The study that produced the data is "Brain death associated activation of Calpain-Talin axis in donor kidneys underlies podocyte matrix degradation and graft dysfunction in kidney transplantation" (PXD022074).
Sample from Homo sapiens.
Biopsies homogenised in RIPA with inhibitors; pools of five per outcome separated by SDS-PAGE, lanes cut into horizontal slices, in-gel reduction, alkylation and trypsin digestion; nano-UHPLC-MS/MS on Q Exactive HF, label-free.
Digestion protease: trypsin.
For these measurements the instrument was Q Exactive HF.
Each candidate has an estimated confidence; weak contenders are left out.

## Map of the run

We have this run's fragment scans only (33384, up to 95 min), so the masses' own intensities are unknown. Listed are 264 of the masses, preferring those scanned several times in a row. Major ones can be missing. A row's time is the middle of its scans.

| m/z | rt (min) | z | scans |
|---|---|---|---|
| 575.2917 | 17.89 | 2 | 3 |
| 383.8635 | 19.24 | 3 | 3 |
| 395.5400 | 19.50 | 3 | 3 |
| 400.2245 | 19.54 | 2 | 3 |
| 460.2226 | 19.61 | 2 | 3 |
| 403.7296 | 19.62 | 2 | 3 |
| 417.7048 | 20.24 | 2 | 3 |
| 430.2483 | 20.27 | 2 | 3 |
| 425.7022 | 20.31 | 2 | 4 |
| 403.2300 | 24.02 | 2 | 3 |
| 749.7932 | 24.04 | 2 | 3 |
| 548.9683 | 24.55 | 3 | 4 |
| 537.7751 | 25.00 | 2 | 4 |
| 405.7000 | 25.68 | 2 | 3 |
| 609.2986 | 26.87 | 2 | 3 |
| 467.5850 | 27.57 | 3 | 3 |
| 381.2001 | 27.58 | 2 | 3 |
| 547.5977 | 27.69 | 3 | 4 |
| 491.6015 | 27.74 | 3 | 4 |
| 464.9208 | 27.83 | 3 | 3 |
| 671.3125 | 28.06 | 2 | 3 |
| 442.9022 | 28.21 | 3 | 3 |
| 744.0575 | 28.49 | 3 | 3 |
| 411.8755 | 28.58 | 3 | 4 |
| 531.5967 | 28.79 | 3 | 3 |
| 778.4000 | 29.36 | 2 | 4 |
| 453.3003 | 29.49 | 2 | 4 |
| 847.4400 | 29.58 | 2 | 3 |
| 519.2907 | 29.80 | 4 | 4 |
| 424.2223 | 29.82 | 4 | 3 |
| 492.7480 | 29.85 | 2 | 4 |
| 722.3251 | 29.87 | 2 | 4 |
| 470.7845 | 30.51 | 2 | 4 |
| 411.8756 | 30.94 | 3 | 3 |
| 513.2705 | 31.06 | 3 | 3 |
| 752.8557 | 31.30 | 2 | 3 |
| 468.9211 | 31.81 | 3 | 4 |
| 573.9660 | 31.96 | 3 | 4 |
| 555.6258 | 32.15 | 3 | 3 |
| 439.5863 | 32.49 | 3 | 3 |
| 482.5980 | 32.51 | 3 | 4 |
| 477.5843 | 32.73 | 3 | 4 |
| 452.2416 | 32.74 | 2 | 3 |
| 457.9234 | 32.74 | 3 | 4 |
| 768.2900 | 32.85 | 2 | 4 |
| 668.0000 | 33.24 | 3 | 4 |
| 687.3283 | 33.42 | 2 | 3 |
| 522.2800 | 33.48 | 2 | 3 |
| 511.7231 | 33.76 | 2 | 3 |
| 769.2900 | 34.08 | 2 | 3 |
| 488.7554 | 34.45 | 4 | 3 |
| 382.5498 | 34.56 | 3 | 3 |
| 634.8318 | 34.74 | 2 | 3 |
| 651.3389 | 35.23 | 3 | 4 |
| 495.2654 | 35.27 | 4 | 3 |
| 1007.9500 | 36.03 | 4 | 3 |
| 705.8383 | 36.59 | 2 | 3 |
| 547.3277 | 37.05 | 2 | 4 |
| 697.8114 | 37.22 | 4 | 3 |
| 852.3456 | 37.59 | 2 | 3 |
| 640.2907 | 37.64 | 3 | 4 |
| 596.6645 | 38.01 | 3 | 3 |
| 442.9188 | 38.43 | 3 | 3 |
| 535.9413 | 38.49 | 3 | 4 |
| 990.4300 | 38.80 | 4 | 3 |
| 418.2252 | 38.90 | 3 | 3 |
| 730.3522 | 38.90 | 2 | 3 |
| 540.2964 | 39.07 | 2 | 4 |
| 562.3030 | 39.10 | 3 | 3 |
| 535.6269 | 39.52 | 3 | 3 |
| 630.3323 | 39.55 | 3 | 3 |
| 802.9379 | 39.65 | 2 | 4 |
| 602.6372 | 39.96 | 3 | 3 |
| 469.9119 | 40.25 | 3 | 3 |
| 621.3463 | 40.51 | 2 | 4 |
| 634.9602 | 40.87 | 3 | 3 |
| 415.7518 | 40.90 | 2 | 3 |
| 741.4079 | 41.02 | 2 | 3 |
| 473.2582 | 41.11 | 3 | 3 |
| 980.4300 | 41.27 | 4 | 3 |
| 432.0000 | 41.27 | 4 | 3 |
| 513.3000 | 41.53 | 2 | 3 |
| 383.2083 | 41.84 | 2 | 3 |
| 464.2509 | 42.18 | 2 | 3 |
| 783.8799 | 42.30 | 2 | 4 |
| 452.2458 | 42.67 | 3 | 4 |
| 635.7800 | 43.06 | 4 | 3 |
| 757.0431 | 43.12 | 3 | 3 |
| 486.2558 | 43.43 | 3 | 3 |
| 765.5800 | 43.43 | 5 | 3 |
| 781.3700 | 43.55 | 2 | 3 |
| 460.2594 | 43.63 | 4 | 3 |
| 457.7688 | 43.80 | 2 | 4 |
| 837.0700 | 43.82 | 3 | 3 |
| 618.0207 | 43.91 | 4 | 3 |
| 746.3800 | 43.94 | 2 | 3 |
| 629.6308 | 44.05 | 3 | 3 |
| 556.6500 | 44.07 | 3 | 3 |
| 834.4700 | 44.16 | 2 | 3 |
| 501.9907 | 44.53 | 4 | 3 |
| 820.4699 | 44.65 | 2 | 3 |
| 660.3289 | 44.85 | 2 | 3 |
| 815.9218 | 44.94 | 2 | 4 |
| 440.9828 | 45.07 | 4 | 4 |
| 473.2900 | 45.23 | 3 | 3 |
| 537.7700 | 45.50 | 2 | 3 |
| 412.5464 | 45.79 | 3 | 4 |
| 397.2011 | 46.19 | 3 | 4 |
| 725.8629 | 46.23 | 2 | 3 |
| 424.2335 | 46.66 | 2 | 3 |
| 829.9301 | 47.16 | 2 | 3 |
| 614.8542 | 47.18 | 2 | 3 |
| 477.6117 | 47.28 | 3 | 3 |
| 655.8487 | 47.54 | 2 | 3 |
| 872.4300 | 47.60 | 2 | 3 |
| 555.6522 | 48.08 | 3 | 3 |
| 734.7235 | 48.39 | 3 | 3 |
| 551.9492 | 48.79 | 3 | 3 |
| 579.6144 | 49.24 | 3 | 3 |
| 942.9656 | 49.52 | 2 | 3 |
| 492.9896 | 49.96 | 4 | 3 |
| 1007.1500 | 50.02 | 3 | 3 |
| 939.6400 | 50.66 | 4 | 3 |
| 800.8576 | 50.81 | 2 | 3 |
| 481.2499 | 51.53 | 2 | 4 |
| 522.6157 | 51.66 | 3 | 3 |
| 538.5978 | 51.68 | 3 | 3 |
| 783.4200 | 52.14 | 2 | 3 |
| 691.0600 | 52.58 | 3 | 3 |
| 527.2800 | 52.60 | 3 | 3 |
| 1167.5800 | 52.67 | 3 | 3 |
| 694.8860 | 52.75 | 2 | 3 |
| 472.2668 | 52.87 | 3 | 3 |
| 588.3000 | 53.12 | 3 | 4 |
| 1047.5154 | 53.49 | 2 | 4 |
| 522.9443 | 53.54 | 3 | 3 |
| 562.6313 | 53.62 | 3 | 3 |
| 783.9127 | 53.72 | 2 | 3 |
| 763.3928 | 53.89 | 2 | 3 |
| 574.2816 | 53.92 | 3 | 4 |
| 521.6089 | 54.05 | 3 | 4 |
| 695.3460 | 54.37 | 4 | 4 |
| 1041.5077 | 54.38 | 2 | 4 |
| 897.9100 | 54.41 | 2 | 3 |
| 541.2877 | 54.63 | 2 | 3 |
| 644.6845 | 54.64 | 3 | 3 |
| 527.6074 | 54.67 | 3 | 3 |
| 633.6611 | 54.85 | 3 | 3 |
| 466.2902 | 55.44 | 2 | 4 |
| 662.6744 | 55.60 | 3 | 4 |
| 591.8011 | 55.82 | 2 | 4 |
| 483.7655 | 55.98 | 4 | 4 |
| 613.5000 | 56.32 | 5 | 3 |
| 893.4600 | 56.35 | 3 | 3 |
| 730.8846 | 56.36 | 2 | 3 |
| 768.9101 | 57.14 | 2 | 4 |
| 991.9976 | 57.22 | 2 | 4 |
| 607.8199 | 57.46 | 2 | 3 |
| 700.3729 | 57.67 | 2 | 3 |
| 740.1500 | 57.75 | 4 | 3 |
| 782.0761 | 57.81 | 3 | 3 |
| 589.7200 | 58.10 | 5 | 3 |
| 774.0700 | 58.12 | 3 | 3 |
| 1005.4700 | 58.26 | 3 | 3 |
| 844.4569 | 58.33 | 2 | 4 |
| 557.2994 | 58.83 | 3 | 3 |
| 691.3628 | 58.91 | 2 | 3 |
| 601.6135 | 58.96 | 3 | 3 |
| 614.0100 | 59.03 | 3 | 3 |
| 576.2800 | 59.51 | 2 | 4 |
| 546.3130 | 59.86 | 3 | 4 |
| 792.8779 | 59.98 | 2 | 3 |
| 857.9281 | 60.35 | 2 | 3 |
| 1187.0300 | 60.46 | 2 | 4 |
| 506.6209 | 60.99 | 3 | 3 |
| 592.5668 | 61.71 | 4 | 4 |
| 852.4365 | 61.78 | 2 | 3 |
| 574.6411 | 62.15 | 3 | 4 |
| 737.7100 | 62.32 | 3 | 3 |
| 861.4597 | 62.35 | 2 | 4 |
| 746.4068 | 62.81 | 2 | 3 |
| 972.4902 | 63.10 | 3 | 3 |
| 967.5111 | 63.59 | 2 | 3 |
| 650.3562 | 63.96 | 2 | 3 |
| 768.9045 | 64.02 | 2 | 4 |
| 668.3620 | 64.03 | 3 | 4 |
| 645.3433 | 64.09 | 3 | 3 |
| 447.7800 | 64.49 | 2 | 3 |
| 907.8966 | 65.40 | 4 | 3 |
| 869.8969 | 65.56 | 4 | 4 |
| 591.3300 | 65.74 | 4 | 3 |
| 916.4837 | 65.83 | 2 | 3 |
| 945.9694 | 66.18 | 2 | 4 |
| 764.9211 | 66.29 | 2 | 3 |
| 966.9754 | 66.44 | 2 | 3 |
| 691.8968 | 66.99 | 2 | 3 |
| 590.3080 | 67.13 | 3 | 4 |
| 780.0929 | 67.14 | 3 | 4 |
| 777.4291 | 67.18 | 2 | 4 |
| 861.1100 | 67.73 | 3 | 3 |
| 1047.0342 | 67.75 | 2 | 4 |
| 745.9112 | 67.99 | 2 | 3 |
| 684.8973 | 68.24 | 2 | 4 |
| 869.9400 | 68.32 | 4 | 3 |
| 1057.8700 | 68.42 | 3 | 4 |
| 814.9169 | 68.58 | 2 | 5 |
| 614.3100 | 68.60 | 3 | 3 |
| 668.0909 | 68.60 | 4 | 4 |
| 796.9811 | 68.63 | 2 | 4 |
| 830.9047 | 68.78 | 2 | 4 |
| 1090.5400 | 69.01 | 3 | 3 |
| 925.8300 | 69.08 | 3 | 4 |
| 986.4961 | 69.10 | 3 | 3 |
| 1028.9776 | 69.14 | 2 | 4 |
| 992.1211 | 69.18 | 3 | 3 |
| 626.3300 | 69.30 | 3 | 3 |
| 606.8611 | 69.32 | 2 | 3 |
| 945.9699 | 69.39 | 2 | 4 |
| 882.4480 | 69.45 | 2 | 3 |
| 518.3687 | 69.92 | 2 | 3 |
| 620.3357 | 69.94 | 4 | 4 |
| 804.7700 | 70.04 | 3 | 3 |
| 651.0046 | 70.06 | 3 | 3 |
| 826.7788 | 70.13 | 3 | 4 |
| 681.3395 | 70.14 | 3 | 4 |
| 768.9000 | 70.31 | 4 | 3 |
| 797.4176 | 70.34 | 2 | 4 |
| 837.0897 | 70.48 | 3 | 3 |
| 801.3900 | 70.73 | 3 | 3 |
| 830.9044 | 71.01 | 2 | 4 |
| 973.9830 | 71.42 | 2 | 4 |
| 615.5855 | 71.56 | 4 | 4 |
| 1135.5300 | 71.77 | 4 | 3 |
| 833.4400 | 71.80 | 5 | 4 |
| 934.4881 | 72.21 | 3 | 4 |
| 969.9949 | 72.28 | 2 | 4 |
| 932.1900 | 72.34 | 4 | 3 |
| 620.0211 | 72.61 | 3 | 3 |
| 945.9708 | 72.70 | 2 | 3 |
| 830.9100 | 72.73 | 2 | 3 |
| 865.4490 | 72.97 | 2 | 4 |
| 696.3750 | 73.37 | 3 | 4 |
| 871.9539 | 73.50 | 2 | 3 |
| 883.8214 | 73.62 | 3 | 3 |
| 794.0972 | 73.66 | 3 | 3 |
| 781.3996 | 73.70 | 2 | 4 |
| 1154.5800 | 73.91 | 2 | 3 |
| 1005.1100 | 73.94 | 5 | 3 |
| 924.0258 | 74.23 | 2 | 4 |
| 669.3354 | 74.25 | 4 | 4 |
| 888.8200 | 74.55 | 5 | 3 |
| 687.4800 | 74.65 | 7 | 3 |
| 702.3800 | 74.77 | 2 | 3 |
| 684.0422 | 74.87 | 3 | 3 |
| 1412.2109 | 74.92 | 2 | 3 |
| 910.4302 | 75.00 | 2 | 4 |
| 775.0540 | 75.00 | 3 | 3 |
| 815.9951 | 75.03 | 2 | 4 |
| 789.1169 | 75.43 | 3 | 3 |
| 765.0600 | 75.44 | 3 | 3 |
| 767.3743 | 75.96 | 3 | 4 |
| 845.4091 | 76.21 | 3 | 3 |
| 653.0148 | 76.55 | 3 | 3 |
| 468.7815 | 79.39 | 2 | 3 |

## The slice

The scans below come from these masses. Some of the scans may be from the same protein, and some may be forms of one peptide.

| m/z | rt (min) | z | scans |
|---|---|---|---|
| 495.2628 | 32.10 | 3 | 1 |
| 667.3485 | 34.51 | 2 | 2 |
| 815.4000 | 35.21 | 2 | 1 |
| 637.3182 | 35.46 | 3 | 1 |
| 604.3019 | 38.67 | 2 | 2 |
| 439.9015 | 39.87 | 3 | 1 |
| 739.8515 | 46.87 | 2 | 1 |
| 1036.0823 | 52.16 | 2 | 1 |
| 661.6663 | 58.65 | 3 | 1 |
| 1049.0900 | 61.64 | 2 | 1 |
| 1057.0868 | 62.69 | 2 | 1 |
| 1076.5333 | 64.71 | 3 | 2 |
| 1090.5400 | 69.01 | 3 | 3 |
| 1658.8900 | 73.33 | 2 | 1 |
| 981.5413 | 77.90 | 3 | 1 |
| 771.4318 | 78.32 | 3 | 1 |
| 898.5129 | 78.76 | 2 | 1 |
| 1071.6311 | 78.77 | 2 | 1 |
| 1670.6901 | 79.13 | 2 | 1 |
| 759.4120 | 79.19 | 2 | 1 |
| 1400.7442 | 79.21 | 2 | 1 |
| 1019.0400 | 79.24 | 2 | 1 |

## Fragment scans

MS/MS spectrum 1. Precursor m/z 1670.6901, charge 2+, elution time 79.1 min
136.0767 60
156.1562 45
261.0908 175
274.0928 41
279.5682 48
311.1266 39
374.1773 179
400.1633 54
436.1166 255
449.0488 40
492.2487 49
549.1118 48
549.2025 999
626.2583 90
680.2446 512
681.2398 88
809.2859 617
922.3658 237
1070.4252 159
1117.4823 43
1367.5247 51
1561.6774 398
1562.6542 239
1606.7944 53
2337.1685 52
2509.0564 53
Ions assigned:
y9 1070.43
y14 1561.68
b3 +C(pyrocam)EY 436.12
b4 +L 549.20
b5 +M 680.24
b6 +E 809.29
b7 +L 922.37
int ME 261.09
int LME 374.18
int PAAC(cam) 400.16
int PPPEA 492.25
int PAAC(cam)PE 626.26
imm(Y) 136.08
Suggested sequence: C(pyrocam)EYLMELMTPAAC(cam)PEPPPEAPTEDDHDEL
Confidence: 0.40
Runners-up: another sequence or form (0.60)
Source protein: Glucosidase 2 subunit beta (PRKCSH, P14314), if the peptide is right

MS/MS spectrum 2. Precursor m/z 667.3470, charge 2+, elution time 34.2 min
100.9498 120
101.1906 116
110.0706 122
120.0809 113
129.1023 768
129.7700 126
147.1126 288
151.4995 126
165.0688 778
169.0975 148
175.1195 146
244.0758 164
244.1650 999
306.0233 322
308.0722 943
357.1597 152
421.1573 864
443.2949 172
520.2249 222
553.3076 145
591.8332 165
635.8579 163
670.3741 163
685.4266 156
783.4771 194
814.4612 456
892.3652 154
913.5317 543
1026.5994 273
Ions assigned:
y1 +K 147.11
y2 +P 244.17
y4 +KA 443.29
y6 +IE 685.43
y7 +E 814.46
y8 +V 913.53
b2 +M(ox)C(cam) 308.07
b3 +L 421.16
b4 +V 520.22
y1-H2O 129.10
b2-CH4SO 244.08
b3-CH4SO 357.16
int AP 169.10
Suggested sequence: M(ox)C(cam)LVEIEKAPK
Confidence: 0.99
Source protein: NADH-ubiquinone oxidoreductase 75 kDa subunit, mitochondrial (NDUFS1, P28331)

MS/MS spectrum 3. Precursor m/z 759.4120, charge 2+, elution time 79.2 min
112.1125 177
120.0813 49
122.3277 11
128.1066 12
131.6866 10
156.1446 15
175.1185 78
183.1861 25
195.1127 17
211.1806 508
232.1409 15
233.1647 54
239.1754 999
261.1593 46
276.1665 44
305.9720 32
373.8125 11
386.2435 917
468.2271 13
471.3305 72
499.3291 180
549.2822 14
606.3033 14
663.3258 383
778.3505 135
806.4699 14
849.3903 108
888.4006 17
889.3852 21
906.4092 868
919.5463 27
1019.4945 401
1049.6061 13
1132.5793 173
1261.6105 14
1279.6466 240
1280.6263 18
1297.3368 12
Ions assigned:
y1 +R 175.12
y2 +T 276.17
y4 +C(cam)I 549.28
y5 +G 606.30
y6 +G 663.33
y7 +D 778.35
y8 +A 849.39
y9 +G 906.41
y10 +L 1019.49
y11 +L 1132.58
y12 +F 1279.65
b2 +(+26)-VL 239.18
b3 +F 386.24
b4 +L 499.33
y9-H2O 888.40
y9-NH3 889.39
a2 211.18
a4 471.33
int LF-CO 233.16
int LF 261.16
imm(F) 120.08
Suggested sequence: (+26)-VLFLLGADGGC(cam)ITR
Confidence: 0.85
Runners-up: another sequence or form (0.15)
Source protein: NADH-ubiquinone oxidoreductase 75 kDa subunit, mitochondrial (NDUFS1, P28331)

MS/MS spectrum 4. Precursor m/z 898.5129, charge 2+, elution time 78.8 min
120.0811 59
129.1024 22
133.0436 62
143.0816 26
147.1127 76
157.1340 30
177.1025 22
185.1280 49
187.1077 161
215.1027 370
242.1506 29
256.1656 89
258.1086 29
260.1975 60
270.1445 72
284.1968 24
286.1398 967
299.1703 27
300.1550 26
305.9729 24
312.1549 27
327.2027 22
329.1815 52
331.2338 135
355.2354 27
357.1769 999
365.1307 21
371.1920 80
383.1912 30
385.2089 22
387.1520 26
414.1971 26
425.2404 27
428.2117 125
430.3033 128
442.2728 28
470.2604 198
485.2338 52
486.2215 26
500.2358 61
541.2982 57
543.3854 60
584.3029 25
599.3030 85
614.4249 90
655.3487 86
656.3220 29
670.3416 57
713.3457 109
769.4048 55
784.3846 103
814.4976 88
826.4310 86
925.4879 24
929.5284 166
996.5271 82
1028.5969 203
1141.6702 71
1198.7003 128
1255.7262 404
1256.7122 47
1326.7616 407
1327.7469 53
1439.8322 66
Ions assigned:
y1 +K 147.11
y2 +L 260.20
y3 +A 331.23
y4 +V 430.30
y5 +L 543.39
y6 +A 614.42
y8 +AE 814.50
y9 +D 929.53
y10 +V 1028.60
y12 +GL 1198.70
y13 +G 1255.73
y14 +A 1326.76
b2 +DV 215.10
b3 +A 286.14
b4 +A 357.18
b5 +I 470.26
b6 +A 541.30
y1-H2O 129.10
a2 187.11
a4 329.18
int AA 143.08
int AI-CO 157.13
int AI 185.13
int VAA 242.15
int AAI 256.17
int ALV 284.20
int IAGG 299.17
int AAIA 327.20
int VAAI 355.24
int GLVD 385.21
int DAEA 387.15
Suggested sequence: DVAAIAGGLVDAEALVALK
Confidence: 0.99
Source protein: NADH-ubiquinone oxidoreductase 75 kDa subunit, mitochondrial (NDUFS1, P28331)

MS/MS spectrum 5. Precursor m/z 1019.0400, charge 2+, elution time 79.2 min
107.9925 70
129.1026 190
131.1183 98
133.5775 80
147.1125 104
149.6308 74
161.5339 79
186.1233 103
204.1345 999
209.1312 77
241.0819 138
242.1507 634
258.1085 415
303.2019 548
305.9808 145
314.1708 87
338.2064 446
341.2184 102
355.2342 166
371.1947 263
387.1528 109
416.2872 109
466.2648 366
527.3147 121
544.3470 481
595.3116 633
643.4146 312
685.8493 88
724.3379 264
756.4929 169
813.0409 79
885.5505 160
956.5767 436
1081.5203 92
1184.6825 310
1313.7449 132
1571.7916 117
Ions assigned: nothing assigned
Suggested sequence: unknown

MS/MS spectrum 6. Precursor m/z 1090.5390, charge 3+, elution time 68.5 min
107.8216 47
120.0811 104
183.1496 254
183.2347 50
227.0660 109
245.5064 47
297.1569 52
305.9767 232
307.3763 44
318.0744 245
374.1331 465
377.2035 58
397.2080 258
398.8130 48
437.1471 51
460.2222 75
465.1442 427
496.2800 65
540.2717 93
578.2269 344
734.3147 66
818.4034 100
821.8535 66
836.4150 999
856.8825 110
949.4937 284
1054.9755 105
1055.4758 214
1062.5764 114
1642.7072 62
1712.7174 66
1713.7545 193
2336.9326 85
Ions assigned:
y3 +TEK 377.20
y4 +Y 540.27
y8 836.42
y9 +L 949.49
y10 +I 1062.58
b2 +(ac)-DC(cam) 318.07
b3 +F 465.14
b4 +I 578.23
b15 1712.72
b15 2+ 856.88
b19 2+ 1054.98
y8-H2O 818.40
b12-H2O 2+ 734.31
a3 437.15
int PGAA 297.16
int PIAD 397.21
imm(F) 120.08
b19 2+ isotope 1055.48
Suggested sequence: (ac)-DC(cam)FIIYQGHHGDVGAPIADVILPGAAYTEK
Confidence: 0.40
Runners-up: another sequence or form (0.60)
Source protein: NADH-ubiquinone oxidoreductase 75 kDa subunit, mitochondrial (NDUFS1, P28331), if the peptide is right

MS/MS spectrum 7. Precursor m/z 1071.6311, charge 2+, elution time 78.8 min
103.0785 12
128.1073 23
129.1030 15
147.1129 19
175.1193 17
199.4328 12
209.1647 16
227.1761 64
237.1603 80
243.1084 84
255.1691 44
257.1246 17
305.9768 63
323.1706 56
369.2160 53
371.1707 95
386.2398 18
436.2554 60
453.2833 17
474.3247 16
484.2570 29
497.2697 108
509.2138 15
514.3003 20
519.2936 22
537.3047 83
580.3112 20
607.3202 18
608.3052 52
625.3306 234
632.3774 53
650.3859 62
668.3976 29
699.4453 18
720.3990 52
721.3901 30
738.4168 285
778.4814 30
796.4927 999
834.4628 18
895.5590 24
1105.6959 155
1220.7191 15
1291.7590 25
Ions assigned:
y1 +K 147.11
y4 +LTI 474.32
y6 +PQ 699.45
y7 +P 796.49
y8 +V 895.56
y10 +PL 1105.70
y11 +D 1220.72
y12 +A 1291.76
b2 +(ac)-LV 255.17
b3 +N 369.22
b4 +Q 497.27
b5 +Q 625.33
b6 +L 738.42
y1-H2O 129.10
y7-H2O 778.48
b2-H2O 237.16
b5-H2O 607.32
b5-NH3 608.31
b6-H2O 720.40
b6-NH3 721.39
b7-NH3 834.46
a1 128.11
a2 227.18
int NQ 243.11
int QQ 257.12
int PPQ 323.17
int PPQL 436.26
int PPQLT 537.30
int PLVPPQ 632.38
int PPQLTI 650.39
Suggested sequence: (ac)-LVNQQLLADPLVPPQLTIK
Confidence: 0.80
Runners-up: another sequence or form (0.20)
Source protein: NADH-ubiquinone oxidoreductase 75 kDa subunit, mitochondrial (NDUFS1, P28331), if the peptide is right

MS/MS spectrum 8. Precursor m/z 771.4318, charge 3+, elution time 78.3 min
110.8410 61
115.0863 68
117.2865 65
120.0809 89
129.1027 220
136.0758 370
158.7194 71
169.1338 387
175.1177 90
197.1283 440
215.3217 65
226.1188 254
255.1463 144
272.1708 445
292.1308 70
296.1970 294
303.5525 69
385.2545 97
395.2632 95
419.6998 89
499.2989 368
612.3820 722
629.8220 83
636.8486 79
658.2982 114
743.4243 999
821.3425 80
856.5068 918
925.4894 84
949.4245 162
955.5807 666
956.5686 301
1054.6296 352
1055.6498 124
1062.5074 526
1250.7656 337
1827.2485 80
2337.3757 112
Ions assigned:
y1 +R 175.12
y2 +P 272.17
y3 +L 385.25
y4 +N 499.30
y5 +L 612.38
y6 +M 743.42
y7 +L 856.51
y8 +V 955.58
y9 +V 1054.63
y11 +PV 1250.77
b6 658.30
b8 +YQ 949.42
b9 +L 1062.51
b11 2+ +PV 629.82
y2-NH3 255.15
int PV-CO 169.13
int PV 197.13
int YQ 292.13
int PVV 296.20
int PVVV 395.26
imm(Y) 136.08
Suggested sequence: LKEDGDYQLPVVVLMLNLPR
Confidence: 0.99
Source protein: Mitochondrial intermediate peptidase (MIPEP, Q99797)

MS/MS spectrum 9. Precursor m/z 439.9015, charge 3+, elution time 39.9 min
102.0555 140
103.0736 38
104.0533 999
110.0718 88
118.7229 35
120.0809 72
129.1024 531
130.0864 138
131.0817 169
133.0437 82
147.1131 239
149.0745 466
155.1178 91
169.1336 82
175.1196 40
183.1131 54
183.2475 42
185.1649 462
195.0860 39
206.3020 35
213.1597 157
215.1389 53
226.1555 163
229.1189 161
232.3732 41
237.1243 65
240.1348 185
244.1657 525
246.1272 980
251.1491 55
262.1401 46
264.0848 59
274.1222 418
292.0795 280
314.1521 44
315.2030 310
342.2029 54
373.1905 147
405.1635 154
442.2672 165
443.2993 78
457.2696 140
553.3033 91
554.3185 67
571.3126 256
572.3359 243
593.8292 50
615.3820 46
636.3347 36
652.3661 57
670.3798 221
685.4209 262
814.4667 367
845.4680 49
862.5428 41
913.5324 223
Relative to scan 2, this peptide measures about 16.00 Da lighter. Shared peaks include scan 2's y1, y2, y4, y6, y7 and y8. Shifted by that mass: scan 2's b2 to 292.08, b3 to 405.16.
Ions assigned:
y1 +K 147.11
y2 +P 244.17
y3 +A 315.20
y4 +K 443.30
y5 +E 572.34
y6 +I 685.42
y7 +E 814.47
y8 +V 913.53
y8 2+ 457.27
y10 2+ +C(cam)L 593.83
b2 +MC(cam) 292.08
b3 +L 405.16
y1-H2O 129.10
y1-NH3 130.09
y2-H2O 226.16
a2 264.08
int LV-CO 185.16
int LV 213.16
int VE 229.12
int C(cam)L-CO 246.13
int C(cam)L 274.12
int LVE 342.20
int C(cam)LV 373.19
int IEKA 442.27
imm(E) 102.06
imm(M) 104.05
imm(C(cam)) 133.04
Suggested sequence: MC(cam)LVEIEKAPK
Confidence: 0.99
Source protein: NADH-ubiquinone oxidoreductase 75 kDa subunit, mitochondrial (NDUFS1, P28331)

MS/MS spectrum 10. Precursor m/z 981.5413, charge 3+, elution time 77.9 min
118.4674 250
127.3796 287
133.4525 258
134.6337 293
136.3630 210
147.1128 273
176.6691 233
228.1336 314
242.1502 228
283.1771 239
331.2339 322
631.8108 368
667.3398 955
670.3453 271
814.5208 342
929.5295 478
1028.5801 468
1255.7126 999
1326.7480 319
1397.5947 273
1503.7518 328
Relative to scan 4, the neutral mass is about 1146.59 Da heavier. Recurring here: that scan's y1, y3, y9, y10, y13 and y14. Shifted by that mass: that scan's b4 to 1503.75 (b15 here).
Ions assigned:
y1 +K 147.11
y3 +AL 331.23
y9 929.53
y10 +V 1028.58
y13 +GGL 1255.71
y14 +A 1326.75
b3 +VAG 228.13
b12 2+ 631.81
b15 +VAA 1503.75
int LQ 242.15
Suggested sequence: VAGMLQSFQGKDVAAIAGGLVDAEALVALK
Confidence: 0.90
Source protein: NADH-ubiquinone oxidoreductase 75 kDa subunit, mitochondrial (NDUFS1, P28331)

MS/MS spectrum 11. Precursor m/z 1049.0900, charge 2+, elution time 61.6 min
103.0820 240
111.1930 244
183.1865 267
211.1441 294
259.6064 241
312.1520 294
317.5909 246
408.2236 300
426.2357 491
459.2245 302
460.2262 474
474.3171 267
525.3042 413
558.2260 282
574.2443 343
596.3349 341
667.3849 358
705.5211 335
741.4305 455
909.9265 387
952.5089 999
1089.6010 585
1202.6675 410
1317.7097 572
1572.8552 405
Ions assigned:
y7 741.43
y10 +GYK 1089.60
y11 +L 1202.67
y12 +D 1317.71
y15 +AAL 1572.86
b2 +(+26)-IA 211.14
b4 +SQ 426.24
b5 +V 525.30
b6 +A 596.33
b7 +A 667.38
b4-H2O 408.22
Suggested sequence: (+26)-IASQVAALDLGYKPGVEAIR
Confidence: 0.40
Runners-up: another sequence or form (0.60)
Source protein: NADH-ubiquinone oxidoreductase 75 kDa subunit, mitochondrial (NDUFS1, P28331), if the peptide is right

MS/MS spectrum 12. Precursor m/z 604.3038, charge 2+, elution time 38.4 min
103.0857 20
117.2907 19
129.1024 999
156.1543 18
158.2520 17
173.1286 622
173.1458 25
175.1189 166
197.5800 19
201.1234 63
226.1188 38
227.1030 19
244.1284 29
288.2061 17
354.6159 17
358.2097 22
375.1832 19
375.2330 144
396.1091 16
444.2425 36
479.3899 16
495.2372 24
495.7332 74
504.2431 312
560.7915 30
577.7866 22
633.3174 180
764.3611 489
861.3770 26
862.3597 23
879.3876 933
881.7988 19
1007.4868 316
Ions assigned:
y1 +R 175.12
y2 +I 288.21
y3 +S 375.23
y5 +EE 633.32
y6 +M 764.36
y7 +D 879.39
y8 +K 1007.49
y8 2+ 504.24
y9 2+ +L 560.79
b2 +SL 201.12
b4 +KD 444.24
y3-NH3 358.21
y7-H2O 861.38
y7-NH3 862.36
y8-H2O 2+ 495.24
y8-NH3 2+ 495.73
a2 173.13
int KD 244.13
Suggested sequence: SLKDMEESIR
Confidence: 0.99
Source protein: Glucosidase 2 subunit beta (PRKCSH, P14314)

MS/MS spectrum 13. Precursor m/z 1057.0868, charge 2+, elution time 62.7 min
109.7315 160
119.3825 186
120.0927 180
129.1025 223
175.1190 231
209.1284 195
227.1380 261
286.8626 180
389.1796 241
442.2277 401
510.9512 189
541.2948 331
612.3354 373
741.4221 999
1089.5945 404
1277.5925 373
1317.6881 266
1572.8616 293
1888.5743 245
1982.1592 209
Ions assigned:
y1 +R 175.12
y7 741.42
y10 +GYK 1089.59
y15 1572.86
b2 +(ac)-IA 227.14
b4 +SQ 442.23
b5 +V 541.29
b6 +A 612.34
b2-H2O 209.13
Suggested sequence: (ac)-IASQVAALDLGYKPGVEAIR
Confidence: 0.40
Runners-up: another sequence or form (0.60)
Source protein: NADH-ubiquinone oxidoreductase 75 kDa subunit, mitochondrial (NDUFS1, P28331), if the peptide is right

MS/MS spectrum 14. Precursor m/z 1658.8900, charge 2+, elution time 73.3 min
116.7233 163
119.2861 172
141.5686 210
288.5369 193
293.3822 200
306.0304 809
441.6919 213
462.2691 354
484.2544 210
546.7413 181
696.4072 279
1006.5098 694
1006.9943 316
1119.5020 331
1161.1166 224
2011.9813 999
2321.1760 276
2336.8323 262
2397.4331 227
Ions assigned:
y4 462.27
y9 1119.50
y17 2011.98
y17 2+ 1006.51
y20 +PLV 2321.18
y20 2+ 1161.12
b6 696.41
int NQQL 484.25
Suggested sequence: LVNQQLLADPLVPPQLTIKDFYMTDSISR via the M+1 peak
Confidence: 0.60
Runners-up: another sequence or form (0.40)
Source protein: NADH-ubiquinone oxidoreductase 75 kDa subunit, mitochondrial (NDUFS1, P28331), if the peptide is right

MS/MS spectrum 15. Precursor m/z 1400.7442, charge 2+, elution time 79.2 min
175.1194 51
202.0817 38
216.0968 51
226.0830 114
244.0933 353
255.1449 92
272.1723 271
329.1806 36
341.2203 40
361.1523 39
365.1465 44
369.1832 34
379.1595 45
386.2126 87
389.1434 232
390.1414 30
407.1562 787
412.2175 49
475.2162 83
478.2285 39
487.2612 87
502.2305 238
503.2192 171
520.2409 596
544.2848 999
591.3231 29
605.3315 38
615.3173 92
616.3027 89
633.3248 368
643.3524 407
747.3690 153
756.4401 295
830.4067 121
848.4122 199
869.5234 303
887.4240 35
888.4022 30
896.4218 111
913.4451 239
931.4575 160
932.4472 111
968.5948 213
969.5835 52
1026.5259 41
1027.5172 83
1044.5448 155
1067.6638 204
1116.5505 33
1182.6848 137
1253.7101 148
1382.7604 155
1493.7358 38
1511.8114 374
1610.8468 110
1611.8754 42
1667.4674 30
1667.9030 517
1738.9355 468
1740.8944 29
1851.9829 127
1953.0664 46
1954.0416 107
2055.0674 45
Ions assigned:
y1 +R 175.12
y2 +P 272.17
y3 +N 386.21
y4 +T 487.26
y5 +G 544.28
y6 +V 643.35
y7 +L 756.44
y8 +L 869.52
y9 +V 968.59
y10 +V 1067.66
y11 +D 1182.68
y12 +A 1253.71
y13 +E 1382.76
y14 +E 1511.81
y16 +GV 1667.90
y17 +A 1738.94
y19 +TI 1953.07
b2 +(ac)-SN 244.09
b3 +Y 407.16
b4 +L 520.24
b5 +L 633.32
b6 +N 747.37
b7 +T 848.41
y2-NH3 255.14
y3-NH3 369.18
b2-H2O 226.08
b3-H2O 389.14
b4-H2O 502.23
b4-NH3 503.22
b5-H2O 615.32
b5-NH3 616.30
b7-H2O 830.41
b8-H2O 931.46
b8-NH3 932.45
b9-H2O 1044.54
b10-NH3 1116.55
a2 216.10
a3 379.16
a5 605.33
int LNT 329.18
int LLN 341.22
Suggested sequence: (ac)-SNYLLNTTIAGVEEADVVLLVGTNPR
Confidence: 0.90
Source protein: NADH-ubiquinone oxidoreductase 75 kDa subunit, mitochondrial (NDUFS1, P28331)

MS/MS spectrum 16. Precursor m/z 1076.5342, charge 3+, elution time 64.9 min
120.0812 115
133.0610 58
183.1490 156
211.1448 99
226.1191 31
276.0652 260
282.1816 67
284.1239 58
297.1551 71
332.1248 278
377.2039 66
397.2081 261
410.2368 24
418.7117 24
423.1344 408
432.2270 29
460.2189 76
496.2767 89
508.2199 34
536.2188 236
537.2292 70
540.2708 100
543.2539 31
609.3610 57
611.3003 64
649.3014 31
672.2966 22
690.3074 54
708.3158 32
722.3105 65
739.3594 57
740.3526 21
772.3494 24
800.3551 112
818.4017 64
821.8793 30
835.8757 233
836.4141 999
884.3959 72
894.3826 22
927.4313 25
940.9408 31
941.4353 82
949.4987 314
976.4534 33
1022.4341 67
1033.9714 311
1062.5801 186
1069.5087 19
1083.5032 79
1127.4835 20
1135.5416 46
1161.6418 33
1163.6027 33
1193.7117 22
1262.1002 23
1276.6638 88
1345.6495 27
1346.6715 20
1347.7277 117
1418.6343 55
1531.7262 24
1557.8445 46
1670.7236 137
Ions assigned:
y3 +TEK 377.20
y4 +Y 540.27
y5 +A 611.30
y7 +GA 739.36
y8 +P 836.41
y8 2+ 418.71
y9 +L 949.50
y10 +I 1062.58
y11 +V 1161.64
y12 +D 1276.66
y13 +A 1347.73
y15 +PI 1557.84
y26 2+ 1346.67
b2 +DC(cam) 276.07
b3 +F 423.13
b4 +I 536.22
b5 +I 649.30
b12 2+ 722.31
b14 2+ +VG 800.36
b15 +A 1670.72
b15 2+ 835.88
b16 2+ +P 884.40
b17 2+ +I 940.94
b18 2+ +A 976.45
b19 2+ +D 1033.97
b20 2+ +V 1083.50
y5-H2O 2+ 297.16
y8-H2O 818.40
a4 508.22
int PI-CO 183.15
int PI 211.14
int GAP 226.12
int API 282.18
int PIAD 397.21
int PGAAY 460.22
int PIADV 496.28
int PIADVI 609.36
imm(F) 120.08
Suggested sequence: DC(cam)FIIYQGHHGDVGAPIADVILPGAAYTEK
Confidence: 0.99
Source protein: NADH-ubiquinone oxidoreductase 75 kDa subunit, mitochondrial (NDUFS1, P28331)

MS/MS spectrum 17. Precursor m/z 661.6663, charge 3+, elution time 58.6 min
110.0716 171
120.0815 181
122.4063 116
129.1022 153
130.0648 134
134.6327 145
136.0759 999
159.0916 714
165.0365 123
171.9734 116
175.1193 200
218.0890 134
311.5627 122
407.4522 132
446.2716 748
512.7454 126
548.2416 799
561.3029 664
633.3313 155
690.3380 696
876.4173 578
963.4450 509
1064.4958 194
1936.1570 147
Ions assigned:
y1 +R 175.12
y4 +ALS 446.27
y5 +D 561.30
y6 +E 690.34
y7 +W 876.42
y8 +S 963.45
y9 +T 1064.50
imm(Y) 136.08
imm(W) 159.09
Suggested sequence: NEKGLLTYTSWEDALSR
Confidence: 0.90
Source protein: NADH-ubiquinone oxidoreductase 75 kDa subunit, mitochondrial (NDUFS1, P28331)

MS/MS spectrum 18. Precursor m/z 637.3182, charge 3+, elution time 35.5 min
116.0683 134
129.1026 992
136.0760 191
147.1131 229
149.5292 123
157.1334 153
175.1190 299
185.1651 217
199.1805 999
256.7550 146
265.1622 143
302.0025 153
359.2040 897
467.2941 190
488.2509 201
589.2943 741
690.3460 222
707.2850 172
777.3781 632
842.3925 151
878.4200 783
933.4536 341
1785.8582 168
Ions assigned:
y1 +R 175.12
y3 +PS 359.20
y4 +E 488.25
y5 +T 589.29
y6 +T 690.35
y7 +S 777.38
y8 +T 878.42
y15 2+ 842.39
b8 933.45
a2 199.18
Suggested sequence: LLC(cam)GKETMVTSTTEPSR
Confidence: 0.99
Source protein: Glucosidase 2 subunit beta (PRKCSH, P14314)

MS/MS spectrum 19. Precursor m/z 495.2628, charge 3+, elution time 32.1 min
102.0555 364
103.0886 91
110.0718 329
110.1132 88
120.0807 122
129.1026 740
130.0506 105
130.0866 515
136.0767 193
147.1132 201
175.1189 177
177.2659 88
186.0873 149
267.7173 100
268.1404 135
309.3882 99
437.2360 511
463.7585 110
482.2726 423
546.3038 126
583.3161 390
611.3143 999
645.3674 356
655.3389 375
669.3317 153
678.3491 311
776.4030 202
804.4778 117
Ions assigned:
y1 +K 147.11
y4 +RNE 546.30
y5 +V 645.37
y6 +M 776.40
y7 2+ +P 437.24
b2 +(pyro)-QR 268.14
b4 +LT 482.27
b5 +E 611.31
b11 2+ 669.33
y1-H2O 129.10
y1-NH3 130.09
y11-NH3 2+ 678.35
a5 583.32
imm(E) 102.06
Suggested sequence: (pyro)-QRLTEPMVRNEK
Confidence: 0.99
Source protein: NADH-ubiquinone oxidoreductase 75 kDa subunit, mitochondrial (NDUFS1, P28331)

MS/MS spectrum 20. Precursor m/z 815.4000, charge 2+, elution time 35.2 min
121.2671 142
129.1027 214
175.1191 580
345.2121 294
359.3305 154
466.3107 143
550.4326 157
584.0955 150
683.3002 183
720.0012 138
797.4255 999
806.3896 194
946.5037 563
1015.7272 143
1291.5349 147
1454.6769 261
Ions assigned: nothing assigned
Suggested sequence: none found

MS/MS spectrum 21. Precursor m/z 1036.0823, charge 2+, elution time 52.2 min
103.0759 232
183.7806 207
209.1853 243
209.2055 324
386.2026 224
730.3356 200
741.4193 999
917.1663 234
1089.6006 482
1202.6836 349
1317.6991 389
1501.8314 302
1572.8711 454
Ions assigned:
y7 741.42
y10 +GYK 1089.60
y11 +L 1202.68
y12 +D 1317.70
y14 +AL 1501.83
y15 +A 1572.87
int ASQV 386.20
Suggested sequence: IASQVAALDLGYKPGVEAIR
Confidence: 0.90
Source protein: NADH-ubiquinone oxidoreductase 75 kDa subunit, mitochondrial (NDUFS1, P28331)

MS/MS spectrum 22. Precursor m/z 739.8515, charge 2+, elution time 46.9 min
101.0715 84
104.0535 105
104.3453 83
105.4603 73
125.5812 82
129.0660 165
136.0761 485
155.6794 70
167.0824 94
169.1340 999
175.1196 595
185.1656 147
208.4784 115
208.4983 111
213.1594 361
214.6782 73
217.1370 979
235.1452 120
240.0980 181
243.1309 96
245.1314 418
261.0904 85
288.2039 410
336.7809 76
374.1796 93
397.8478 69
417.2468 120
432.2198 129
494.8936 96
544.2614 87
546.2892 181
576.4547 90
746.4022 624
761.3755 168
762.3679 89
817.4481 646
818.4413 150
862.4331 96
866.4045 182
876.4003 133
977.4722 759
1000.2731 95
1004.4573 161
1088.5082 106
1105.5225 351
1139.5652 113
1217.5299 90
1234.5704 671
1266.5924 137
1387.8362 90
Ions assigned:
y1 +R 175.12
y2 +L 288.20
y3 +E 417.25
y4 +E 546.29
y6 +SL 746.40
y7 +A 817.45
y8 +C(cam) 977.47
y9 +Q 1105.52
y10 +E 1234.57
b2 +LM 245.13
b3 +E 374.18
y9-NH3 1088.51
y9-H2O 2+ 544.26
y10-NH3 1217.53
a2 217.14
int ME 261.09
imm(Q) 101.07
imm(M) 104.05
Suggested sequence: LMEQC(cam)ASLEELR
Confidence: 0.99
Source protein: Protein adenylyltransferase SelO, mitochondrial (SELENOO, Q9BVL4)

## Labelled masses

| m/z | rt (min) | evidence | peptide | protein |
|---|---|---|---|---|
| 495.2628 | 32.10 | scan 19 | (pyro)-QRLTEPMVRNEK | NDUFS1 |
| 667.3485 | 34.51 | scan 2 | M(ox)C(cam)LVEIEKAPK | NDUFS1 |
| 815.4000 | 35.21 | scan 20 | no label | - |
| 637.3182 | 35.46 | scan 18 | LLC(cam)GKETMVTSTTEPSR | PRKCSH |
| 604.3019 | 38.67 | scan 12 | SLKDMEESIR | PRKCSH |
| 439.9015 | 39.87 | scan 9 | MC(cam)LVEIEKAPK | NDUFS1 |
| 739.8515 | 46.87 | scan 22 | LMEQC(cam)ASLEELR | SELENOO |
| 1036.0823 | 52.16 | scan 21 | IASQVAALDLGYKPGVEAIR | NDUFS1 |
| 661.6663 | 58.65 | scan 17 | NEKGLLTYTSWEDALSR | NDUFS1 |
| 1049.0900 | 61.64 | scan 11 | (+26)-IASQVAALDLGYKPGVEAIR (only a guess) | NDUFS1, if the peptide is right |
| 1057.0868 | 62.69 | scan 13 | (ac)-IASQVAALDLGYKPGVEAIR (only a guess) | NDUFS1, if the peptide is right |
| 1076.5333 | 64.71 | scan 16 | DC(cam)FIIYQGHHGDVGAPIADVILPGAAYTEK | NDUFS1 |
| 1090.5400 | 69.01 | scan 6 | (ac)-DC(cam)FIIYQGHHGDVGAPIADVILPGAAYTEK (only a guess) | NDUFS1, if the peptide is right |
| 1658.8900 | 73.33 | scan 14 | LVNQQLLADPLVPPQLTIKDFYMTDSISR via the M+1 peak (uncertain) | NDUFS1, if the peptide is right |
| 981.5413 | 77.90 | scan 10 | VAGMLQSFQGKDVAAIAGGLVDAEALVALK | NDUFS1 |
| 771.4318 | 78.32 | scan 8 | LKEDGDYQLPVVVLMLNLPR | MIPEP |
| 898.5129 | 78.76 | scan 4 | DVAAIAGGLVDAEALVALK | NDUFS1 |
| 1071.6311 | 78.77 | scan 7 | (ac)-LVNQQLLADPLVPPQLTIK (uncertain) | NDUFS1, if the peptide is right |
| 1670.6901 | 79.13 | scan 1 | C(pyrocam)EYLMELMTPAAC(cam)PEPPPEAPTEDDHDEL (only a guess) | PRKCSH, if the peptide is right |
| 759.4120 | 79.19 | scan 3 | (+26)-VLFLLGADGGC(cam)ITR | NDUFS1 |
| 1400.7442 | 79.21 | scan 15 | (ac)-SNYLLNTTIAGVEEADVVLLVGTNPR | NDUFS1 |
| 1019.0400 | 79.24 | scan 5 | no label | - |

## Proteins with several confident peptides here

- Scans 2, 3, 4, 9, 10, 15, 16, 17, 19 and 21: 9 peptides of NADH-ubiquinone oxidoreductase 75 kDa subunit, mitochondrial (NDUFS1, P28331). These scans cover residues 77-87, 300-355, 383-408, 519-538, 544-557 and 563-592 of its 727 residues. Scans 6, 7, 11, 13 and 14 may belong here too.
- Scans 12 and 18: 2 peptides of Glucosidase 2 subunit beta (PRKCSH, P14314). These scans cover residues 383-392 and 483-499 of its 528 residues. Scan 1 may belong here too.